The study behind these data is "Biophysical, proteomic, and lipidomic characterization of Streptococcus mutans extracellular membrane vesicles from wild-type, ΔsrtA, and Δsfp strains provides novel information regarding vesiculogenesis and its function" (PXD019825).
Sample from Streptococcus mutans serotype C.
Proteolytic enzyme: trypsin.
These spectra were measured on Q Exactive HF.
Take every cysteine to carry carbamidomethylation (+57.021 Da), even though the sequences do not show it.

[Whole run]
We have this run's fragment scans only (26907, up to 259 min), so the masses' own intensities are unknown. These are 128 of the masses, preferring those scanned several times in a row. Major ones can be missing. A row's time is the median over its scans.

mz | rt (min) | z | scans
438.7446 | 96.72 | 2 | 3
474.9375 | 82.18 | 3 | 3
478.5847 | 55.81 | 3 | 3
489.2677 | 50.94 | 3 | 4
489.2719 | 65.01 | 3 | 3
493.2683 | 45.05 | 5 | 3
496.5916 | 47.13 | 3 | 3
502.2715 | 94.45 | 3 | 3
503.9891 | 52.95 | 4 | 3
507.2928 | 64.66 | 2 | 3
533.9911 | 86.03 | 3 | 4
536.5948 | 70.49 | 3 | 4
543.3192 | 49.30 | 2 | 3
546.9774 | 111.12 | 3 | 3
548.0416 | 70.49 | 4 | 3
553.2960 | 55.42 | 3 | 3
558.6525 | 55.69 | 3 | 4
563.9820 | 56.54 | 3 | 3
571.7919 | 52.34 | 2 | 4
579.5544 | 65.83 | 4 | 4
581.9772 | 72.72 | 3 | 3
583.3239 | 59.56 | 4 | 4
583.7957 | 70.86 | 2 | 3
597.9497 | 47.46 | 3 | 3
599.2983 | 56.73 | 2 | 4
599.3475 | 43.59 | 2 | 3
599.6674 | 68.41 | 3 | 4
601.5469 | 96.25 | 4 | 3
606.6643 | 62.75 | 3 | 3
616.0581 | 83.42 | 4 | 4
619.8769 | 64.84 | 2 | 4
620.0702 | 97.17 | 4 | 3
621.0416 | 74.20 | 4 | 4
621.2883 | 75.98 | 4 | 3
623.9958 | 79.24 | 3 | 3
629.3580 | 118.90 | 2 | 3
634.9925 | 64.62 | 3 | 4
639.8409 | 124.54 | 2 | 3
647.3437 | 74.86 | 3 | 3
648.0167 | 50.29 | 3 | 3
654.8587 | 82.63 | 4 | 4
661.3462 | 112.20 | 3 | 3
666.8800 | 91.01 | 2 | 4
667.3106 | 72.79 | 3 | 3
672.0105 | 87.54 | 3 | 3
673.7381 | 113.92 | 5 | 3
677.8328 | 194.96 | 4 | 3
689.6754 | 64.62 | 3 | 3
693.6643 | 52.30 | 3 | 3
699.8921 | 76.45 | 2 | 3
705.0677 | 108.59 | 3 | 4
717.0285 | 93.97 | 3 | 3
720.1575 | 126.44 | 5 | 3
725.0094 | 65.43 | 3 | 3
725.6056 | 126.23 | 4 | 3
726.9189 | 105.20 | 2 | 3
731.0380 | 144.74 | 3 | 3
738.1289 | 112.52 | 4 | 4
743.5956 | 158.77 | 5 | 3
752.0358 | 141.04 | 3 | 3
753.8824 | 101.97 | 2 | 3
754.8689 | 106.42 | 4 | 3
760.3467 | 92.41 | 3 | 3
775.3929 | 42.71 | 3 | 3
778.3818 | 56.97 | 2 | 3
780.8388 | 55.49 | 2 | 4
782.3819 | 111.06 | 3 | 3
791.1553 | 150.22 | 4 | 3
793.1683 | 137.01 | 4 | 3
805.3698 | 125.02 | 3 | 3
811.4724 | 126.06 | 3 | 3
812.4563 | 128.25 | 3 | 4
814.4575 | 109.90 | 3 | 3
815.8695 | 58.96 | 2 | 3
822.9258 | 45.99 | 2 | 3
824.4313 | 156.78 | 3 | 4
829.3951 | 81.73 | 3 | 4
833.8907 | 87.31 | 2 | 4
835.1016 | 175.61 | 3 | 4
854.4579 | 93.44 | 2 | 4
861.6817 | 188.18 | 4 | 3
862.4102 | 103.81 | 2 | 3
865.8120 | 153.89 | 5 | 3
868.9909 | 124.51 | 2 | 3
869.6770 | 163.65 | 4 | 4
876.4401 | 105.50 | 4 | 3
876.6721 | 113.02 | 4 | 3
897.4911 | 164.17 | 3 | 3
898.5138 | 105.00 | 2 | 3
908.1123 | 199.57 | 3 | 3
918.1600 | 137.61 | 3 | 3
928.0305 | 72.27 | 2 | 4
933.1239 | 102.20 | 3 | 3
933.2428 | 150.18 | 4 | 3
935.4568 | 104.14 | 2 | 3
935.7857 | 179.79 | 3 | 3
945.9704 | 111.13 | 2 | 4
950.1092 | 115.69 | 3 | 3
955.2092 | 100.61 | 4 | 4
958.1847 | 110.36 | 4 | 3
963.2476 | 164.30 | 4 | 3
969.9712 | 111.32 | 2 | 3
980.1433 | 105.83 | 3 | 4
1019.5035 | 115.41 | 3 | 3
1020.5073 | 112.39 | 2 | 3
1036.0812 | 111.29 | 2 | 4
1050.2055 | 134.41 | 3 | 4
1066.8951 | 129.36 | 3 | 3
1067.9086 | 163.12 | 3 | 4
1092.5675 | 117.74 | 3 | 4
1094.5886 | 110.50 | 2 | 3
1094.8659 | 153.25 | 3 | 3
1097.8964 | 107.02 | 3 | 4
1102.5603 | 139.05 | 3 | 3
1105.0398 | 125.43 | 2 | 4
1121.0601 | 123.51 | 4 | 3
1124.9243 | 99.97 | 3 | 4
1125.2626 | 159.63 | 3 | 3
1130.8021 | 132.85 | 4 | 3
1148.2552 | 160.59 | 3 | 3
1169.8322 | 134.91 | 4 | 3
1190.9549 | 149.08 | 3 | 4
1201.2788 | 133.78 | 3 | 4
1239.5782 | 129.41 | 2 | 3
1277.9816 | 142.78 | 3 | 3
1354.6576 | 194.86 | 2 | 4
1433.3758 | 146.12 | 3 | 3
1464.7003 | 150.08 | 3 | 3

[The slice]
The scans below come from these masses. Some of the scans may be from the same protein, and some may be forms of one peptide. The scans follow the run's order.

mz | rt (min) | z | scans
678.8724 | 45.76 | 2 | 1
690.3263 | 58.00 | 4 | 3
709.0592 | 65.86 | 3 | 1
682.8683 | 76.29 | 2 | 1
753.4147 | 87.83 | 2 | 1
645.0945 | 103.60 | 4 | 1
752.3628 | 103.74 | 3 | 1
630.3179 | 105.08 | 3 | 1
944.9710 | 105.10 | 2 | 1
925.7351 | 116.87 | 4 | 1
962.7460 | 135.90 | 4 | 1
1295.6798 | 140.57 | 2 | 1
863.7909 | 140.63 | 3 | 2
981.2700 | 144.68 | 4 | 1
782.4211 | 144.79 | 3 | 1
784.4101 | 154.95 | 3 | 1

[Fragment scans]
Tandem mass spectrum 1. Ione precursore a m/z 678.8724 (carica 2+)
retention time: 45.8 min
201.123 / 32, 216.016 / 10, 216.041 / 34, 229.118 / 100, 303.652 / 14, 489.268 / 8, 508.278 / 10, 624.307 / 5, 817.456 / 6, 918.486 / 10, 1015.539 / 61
Match: VEIPTQTVNVEK (90%)
Assignments: a2 at 201.123 | b2 at 229.118 | y4 at 489.268 | y9++ at 508.278 | y7 at 817.456 | y8 at 918.486 | y9 at 1015.539

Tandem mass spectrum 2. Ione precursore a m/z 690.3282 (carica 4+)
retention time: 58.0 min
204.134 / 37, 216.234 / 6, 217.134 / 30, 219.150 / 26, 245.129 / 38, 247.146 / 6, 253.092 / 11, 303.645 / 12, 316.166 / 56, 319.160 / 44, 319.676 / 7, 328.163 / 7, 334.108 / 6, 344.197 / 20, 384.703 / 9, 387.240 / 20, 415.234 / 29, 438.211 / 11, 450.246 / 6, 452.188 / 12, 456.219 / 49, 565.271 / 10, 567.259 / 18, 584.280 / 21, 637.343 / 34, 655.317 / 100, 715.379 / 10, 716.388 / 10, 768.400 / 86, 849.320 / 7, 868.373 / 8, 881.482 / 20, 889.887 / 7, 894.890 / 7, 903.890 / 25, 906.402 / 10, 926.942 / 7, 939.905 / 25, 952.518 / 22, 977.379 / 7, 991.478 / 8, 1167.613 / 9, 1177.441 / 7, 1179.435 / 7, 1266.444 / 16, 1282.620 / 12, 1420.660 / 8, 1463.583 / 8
Match: not identified

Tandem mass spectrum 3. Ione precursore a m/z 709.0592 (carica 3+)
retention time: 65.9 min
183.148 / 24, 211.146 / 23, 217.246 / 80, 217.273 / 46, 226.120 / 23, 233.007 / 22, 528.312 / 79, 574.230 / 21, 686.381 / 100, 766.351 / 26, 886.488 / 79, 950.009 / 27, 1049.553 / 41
Match: LPQGDKPLQVYSLGTPNGLK (90%)
Assignments: a2 at 183.148 | b2 at 211.146 | internal PQ at 226.120 | y5 at 528.312 | y7 at 686.381 | y9 at 886.488 | y10 at 1049.553

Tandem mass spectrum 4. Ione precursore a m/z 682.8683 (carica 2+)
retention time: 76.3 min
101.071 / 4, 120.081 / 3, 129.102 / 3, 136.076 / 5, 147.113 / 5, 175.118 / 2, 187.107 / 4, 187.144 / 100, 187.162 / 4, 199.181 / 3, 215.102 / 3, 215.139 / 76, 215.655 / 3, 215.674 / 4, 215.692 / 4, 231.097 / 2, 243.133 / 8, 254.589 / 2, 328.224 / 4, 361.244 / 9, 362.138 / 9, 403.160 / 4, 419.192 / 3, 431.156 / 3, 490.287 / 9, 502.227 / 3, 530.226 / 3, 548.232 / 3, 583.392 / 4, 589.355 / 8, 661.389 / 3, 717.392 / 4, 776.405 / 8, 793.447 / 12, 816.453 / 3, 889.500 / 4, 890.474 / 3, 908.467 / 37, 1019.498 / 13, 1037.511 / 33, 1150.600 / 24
Match: TLIEN(deam)GFVETIK (99%)
Assignments: Imm-F at 120.081 | y1-H2O at 129.102 | y1 at 147.113 | a2 at 187.144 | b2 at 215.139 | internal ET at 231.097 | internal IE at 243.133 | b3 at 328.224 | y3 at 361.244 | internal N(deam)GFV at 419.192 | y4 at 490.287 | y5 at 589.355 | y7 at 793.447 | y8 at 908.467 | y9-H2O at 1019.498 | y9 at 1037.511 | y10 at 1150.600

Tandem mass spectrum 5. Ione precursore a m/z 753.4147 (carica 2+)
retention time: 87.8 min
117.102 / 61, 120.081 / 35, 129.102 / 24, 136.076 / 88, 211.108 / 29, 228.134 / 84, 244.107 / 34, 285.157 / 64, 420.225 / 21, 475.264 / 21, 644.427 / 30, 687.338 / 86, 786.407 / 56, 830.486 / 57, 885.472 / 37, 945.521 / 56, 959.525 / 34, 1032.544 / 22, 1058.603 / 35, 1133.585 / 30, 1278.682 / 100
Match: VQGYIDADGLTLLK (90%)
Assignments: y1-H2O at 129.102 | Imm-Y at 136.076 | b2-NH3 at 211.108 | b2 at 228.134 | b3 at 285.157 | y6 at 644.427 | y8 at 830.486 | y9 at 945.521 | y10 at 1058.603 | y12 at 1278.682

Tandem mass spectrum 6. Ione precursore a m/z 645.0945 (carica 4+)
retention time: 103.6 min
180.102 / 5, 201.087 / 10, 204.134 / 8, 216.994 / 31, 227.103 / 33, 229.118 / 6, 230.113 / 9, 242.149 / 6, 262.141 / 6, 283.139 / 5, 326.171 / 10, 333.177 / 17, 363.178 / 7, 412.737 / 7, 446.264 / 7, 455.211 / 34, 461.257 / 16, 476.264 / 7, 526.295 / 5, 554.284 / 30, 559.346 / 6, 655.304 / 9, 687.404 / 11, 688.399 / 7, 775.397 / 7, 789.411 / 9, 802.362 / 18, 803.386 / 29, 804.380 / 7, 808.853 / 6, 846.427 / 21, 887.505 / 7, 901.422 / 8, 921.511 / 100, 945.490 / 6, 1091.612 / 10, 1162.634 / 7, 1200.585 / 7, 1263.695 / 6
Match: EAFPEVEVIAGTATAGIPHGAIIADK (90%)
Assignments: b2 at 201.087 | internal PE at 227.103 | internal EV at 229.118 | internal AGT at 230.113 | internal IAG at 242.149 | y2 at 262.141 | internal PEV at 326.171 | y3 at 333.177 | internal PHGA at 363.178 | y8++ at 412.737 | y4 at 446.264 | internal PEVE at 455.211 | y9++ at 461.257 | internal PHGAI at 476.264 | internal PEVEV at 554.284 | y5 at 559.346 | b6-H2O at 655.304 | y7 at 687.404 | b7 at 802.362 | b8 at 901.422 | y9 at 921.511 | y11 at 1091.612 | y13 at 1263.695

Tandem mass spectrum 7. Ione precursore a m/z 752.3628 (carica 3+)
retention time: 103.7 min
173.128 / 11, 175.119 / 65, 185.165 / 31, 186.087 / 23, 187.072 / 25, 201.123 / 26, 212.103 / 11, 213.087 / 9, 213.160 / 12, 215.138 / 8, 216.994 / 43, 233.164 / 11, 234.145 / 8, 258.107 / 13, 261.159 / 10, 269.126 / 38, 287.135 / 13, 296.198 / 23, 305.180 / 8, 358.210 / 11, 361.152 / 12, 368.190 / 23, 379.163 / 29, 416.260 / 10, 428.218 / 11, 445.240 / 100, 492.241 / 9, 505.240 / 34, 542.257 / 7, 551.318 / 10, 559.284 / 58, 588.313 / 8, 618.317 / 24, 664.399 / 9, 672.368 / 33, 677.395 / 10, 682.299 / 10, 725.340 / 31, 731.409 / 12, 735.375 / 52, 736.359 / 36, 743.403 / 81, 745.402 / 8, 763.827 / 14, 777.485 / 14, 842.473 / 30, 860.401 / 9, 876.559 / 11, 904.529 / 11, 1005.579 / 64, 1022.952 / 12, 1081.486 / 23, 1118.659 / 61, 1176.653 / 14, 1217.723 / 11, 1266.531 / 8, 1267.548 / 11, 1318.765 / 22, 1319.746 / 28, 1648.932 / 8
Match: ISIMDGDQFGSDFVAINPNSK (90%)
Assignments: a2 at 173.128 | b2 at 201.123 | y2 at 234.145 | b3-H2O at 296.198 | y4-NH3 at 428.218 | y5 at 559.284 | y6 at 672.368 | y7 at 743.403 | y8 at 842.473 | b12 at 1266.531
Apparently also in the isolation window: GQTVITNIEFILR, charge 2, m/z 752.43; its peaks: y1 at 175.119 | b2 at 186.087 | b3 at 287.135 | y5 at 677.395 | y7 at 904.529 | y8 at 1005.579 | y9 at 1118.659 | y10 at 1217.723 | y11 at 1318.765

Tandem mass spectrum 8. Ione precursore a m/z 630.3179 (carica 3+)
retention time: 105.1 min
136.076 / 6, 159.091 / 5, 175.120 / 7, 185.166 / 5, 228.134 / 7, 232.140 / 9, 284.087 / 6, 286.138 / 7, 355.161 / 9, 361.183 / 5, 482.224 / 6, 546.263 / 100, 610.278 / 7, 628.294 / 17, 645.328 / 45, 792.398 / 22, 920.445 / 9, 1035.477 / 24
Match: EGDVVQIIDGAFVGQEGR (99%)
Assignments: y1 at 175.120 | internal VQ at 228.134 | y2 at 232.140 | b3-H2O at 284.087 | internal IDG at 286.138 | y3 at 361.183 | b5-H2O at 482.224 | y5 at 546.263 | b6-H2O at 610.278 | b6 at 628.294 | y6 at 645.328 | y7 at 792.398 | y9 at 920.445 | y10 at 1035.477

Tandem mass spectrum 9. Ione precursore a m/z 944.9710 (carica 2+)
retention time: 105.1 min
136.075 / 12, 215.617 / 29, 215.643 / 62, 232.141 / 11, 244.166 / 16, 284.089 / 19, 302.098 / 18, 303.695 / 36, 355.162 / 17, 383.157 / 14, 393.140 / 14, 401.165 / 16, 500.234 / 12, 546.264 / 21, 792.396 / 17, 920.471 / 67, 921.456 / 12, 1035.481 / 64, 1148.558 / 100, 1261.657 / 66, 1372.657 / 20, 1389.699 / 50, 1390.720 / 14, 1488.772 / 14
Same neutral mass as scan 8, at another charge and at about the same time. Shared peaks include scan 8's y2, y5, y7 and y10.
Match: EGDVVQIIDGAFVGQEGR (99%)
Assignments: y2 at 232.141 | b3-H2O at 284.089 | b3 at 302.098 | b4-H2O at 383.157 | b4 at 401.165 | b5 at 500.234 | y5 at 546.264 | y7 at 792.396 | y9 at 920.471 | y10 at 1035.481 | y11 at 1148.558 | y12 at 1261.657 | y13 at 1389.699 | y14 at 1488.772

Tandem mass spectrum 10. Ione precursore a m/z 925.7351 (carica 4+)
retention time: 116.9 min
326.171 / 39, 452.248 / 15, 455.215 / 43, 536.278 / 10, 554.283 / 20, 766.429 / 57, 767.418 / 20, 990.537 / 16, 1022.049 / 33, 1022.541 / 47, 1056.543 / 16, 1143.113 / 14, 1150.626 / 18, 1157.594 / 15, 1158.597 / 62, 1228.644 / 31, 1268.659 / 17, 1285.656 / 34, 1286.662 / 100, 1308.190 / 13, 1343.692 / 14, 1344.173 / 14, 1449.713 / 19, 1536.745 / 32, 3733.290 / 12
Match: EAFPEVEVIAGTATAGIPHGAIIADKM(ox)N(deam)LPFAYIR (40%)
Assignments: internal PEV at 326.171 | internal PEVE at 455.215 | internal PEVEV at 554.283 | y6 at 766.429 | y18-CH4SO++ at 990.537 | y18++ at 1022.541 | y21++ at 1143.113 | y25++ at 1308.190 | y26++ at 1343.692

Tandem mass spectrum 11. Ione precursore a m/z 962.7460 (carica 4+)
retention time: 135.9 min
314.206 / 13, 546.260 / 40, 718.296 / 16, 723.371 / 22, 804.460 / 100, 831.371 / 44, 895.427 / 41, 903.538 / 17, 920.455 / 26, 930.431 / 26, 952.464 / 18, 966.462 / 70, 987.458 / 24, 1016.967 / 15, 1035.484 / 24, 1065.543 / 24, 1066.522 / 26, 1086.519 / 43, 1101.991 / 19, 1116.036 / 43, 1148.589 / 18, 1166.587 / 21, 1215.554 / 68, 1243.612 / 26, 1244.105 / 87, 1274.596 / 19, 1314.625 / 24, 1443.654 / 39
Match: SILLSM(ox)GQTVDIIDTN(deam)IKEGDVVQIIDGAFVGQEGR (30%); alternatively SILLSM(ox)GQTVDIIDTNIKEGDVVQIIDGAFVGQEGR via the M+1 peak (15%); alternatively SILLSM(ox)GQ(deam)TVDIIDTNIKEGDVVQIIDGAFVGQEGR (5%); alternatively SILLSM(ox)GQTVDIIDTNIKEGDVVQ(deam)IIDGAFVGQEGR (5%)
Assignments for the first candidate: b3 at 314.206 | y5 at 546.260 | y9 at 920.455 | y10 at 1035.484

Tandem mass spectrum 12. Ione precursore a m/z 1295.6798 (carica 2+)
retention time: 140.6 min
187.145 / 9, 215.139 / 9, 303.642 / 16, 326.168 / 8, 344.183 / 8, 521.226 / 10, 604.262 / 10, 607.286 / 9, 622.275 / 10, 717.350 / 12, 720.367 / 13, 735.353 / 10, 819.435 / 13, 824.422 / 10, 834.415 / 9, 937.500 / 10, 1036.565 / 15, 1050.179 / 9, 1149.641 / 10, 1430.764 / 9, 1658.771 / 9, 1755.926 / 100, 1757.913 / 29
Match: TLEYDLVPLDLGDNVIVIMNTNK via the M+1 peak (90%)
Assignments: a2 at 187.145 | b2 at 215.139 | b3-H2O at 326.168 | b3 at 344.183 | internal LEYD at 521.226 | b5-H2O at 604.262 | y5 at 607.286 | b5 at 622.275 | b6-H2O at 717.350 | y6 at 720.367 | b6 at 735.353 | y7 at 819.435 | b7 at 834.415 | y13 at 1430.764 | y16 at 1755.926

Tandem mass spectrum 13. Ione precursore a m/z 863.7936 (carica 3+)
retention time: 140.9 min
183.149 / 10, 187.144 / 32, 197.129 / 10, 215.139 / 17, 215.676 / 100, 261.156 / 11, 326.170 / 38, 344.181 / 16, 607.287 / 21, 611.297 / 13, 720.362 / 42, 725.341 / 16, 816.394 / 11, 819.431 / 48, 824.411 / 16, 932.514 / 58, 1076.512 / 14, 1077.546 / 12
Match: TLEYDLVPLDLGDNVIVIMNTNK (90%)
Assignments: a2 at 187.144 | b2-H2O at 197.129 | b2 at 215.139 | y2 at 261.156 | b3-H2O at 326.170 | b3 at 344.181 | y5 at 607.287 | y6 at 720.362 | y7 at 819.431 | y8 at 932.514

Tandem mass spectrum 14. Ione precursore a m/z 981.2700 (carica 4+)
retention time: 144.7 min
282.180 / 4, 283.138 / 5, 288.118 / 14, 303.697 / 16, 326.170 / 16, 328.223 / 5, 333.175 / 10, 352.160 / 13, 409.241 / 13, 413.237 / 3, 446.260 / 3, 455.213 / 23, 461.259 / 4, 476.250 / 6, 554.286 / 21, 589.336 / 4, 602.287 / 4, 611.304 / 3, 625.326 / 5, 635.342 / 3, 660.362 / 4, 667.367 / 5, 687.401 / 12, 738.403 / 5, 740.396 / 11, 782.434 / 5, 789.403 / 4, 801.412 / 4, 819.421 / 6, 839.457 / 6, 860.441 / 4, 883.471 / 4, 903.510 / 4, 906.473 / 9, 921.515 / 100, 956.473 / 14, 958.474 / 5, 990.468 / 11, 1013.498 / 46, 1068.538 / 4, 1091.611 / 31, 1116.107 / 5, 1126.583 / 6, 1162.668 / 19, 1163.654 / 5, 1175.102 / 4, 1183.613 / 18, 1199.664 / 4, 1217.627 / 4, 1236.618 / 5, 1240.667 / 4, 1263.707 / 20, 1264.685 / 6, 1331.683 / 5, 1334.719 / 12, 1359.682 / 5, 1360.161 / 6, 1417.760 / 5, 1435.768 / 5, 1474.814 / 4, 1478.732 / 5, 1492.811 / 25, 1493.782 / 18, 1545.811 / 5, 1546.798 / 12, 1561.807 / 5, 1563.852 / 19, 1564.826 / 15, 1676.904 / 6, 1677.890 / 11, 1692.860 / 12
Against scan 6, the neutral mass is about 1344.70 Da heavier. The peaks in common include that scan's y3, y4, y7, y9, y9++, y11 and y13. Shifted by that mass: scan 6's b2 to 1545.811 (b14 here).
Match: TLIENGFVETIKEAFPEVEVIAGTATAGIPHGAIIADK (90%)
Assignments: internal PEV at 326.170 | b3 at 328.223 | y3 at 333.175 | internal EVIA at 413.237 | y4 at 446.260 | internal PEVE at 455.213 | y9++ at 461.259 | internal KEAF at 476.250 | b5-NH3 at 554.286 | b6-NH3 at 611.304 | internal PEVEVI at 667.367 | y7 at 687.401 | y16-NH3++ at 738.403 | y17++ at 782.434 | y9-H2O at 903.510 | y9 at 921.515 | y11 at 1091.611 | y12 at 1162.668 | b11 at 1217.627 | y13 at 1263.707 | y14 at 1334.719 | y15-H2O at 1417.760 | y15 at 1435.768 | y16-H2O at 1474.814 | y16 at 1492.811 | b14 at 1545.811 | y17-NH3 at 1546.798 | y17 at 1563.852 | y18 at 1676.904 | b15 at 1692.860

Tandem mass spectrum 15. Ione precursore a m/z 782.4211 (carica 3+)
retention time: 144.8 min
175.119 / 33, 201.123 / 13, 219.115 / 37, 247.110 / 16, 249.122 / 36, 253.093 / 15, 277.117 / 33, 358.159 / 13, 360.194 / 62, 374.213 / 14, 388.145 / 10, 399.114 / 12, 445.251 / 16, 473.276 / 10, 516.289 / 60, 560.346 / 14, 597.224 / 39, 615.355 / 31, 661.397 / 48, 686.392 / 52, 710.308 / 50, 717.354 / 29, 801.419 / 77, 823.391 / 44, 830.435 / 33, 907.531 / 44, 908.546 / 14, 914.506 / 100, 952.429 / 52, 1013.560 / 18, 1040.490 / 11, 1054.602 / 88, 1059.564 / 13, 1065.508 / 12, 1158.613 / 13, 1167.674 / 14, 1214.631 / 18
Match: M(ox)VIIEDLISTGGSVLDAVAAAQR (99%)
Assignments: y1 at 175.119 | internal IS at 201.123 | a2 at 219.115 | b2 at 247.110 | internal IED at 358.159 | b3 at 360.194 | y3 at 374.213 | y4 at 445.251 | b4 at 473.276 | y5 at 516.289 | y6 at 615.355 | y7 at 686.392 | b6 at 717.354 | y8 at 801.419 | b7 at 830.435 | y9 at 914.506 | y10 at 1013.560 | y13 at 1214.631
Apparently also in the isolation window: DHNTELLELFEAEDGDMIFFVTGSLKR, charge 4, m/z 782.38; its peaks: b2 at 253.093 | y5 at 560.346 | b5 at 597.224 | y6 at 661.397 | b6 at 710.308 | b7 at 823.391 | y8 at 907.531 | b8 at 952.429 | y9 at 1054.602

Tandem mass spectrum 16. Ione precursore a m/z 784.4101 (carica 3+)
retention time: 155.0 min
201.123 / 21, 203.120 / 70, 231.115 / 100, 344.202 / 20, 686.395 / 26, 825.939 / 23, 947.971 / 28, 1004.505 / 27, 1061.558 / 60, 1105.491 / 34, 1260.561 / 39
Match: MVIIEDLISTGGSVLDAVAAAQR with a sodium ion in place of a proton (+21.982 Da) (unlocalised) (40%)
Assignments: internal IS at 201.123 | a2 at 203.120 | b2 at 231.115 | b3 at 344.202 | y7 at 686.395 | y17++ at 825.939 | y19++ at 947.971 | y20++ at 1004.505

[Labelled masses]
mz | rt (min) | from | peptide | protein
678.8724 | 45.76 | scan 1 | VEIPTQTVNVEK | nusG
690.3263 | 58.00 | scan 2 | unknown | -
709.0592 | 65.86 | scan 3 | LPQGDKPLQVYSLGTPNGLK | SMU_1296
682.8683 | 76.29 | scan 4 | TLIEN(deam)GFVETIK | pyrE
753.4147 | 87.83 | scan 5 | VQGYIDADGLTLLK | pyrE
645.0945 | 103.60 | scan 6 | EAFPEVEVIAGTATAGIPHGAIIADK | pyrE
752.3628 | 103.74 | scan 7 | ISIMDGDQFGSDFVAINPNSK | SMU_1296
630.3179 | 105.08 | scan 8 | EGDVVQIIDGAFVGQEGR | nusG
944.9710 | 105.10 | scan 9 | EGDVVQIIDGAFVGQEGR | nusG
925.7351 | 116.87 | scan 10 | EAFPEVEVIAGTATAGIPHGAIIADKM(ox)N(deam)LPFAYIR (only a guess) | pyrE, if the peptide is right
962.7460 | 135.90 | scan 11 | SILLSM(ox)GQTVDIIDTN(deam)IKEGDVVQIIDGAFVGQEGR (only a guess) | nusG, if the peptide is right
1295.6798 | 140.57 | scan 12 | TLEYDLVPLDLGDNVIVIMNTNK via the M+1 peak | galK
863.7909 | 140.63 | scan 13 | TLEYDLVPLDLGDNVIVIMNTNK | galK
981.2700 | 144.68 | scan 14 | TLIENGFVETIKEAFPEVEVIAGTATAGIPHGAIIADK | pyrE
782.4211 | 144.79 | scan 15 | M(ox)VIIEDLISTGGSVLDAVAAAQR | pyrE
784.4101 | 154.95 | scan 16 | MVIIEDLISTGGSVLDAVAAAQR, carrying a sodium ion in place of a proton (+21.982 Da) at an undetermined site (only a guess) | pyrE, if the peptide is right

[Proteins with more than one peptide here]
- Scans 1, 8 and 9: 2 peptides of Transcription termination/antitermination protein NusG (nusG, A0AAX1K2L3). These scans cover residues 41-52 and 129-146 of its 178 residues. Scan 11 may belong here too.
- Scans 3 and 7: 2 peptides of Uncharacterized GST-like protein SMU_1296 (SMU_1296, Q8DTN7). These scans cover residues 36-55 and 78-98 of its 263 residues.
- Scans 4, 5, 6, 14 and 15: 5 peptides of Orotate phosphoribosyltransferase (pyrE, Q8DTV2). These scans cover residues 50-87, 118-140 and 185-198 of its 209 residues. Scans 10 and 16 may belong here too.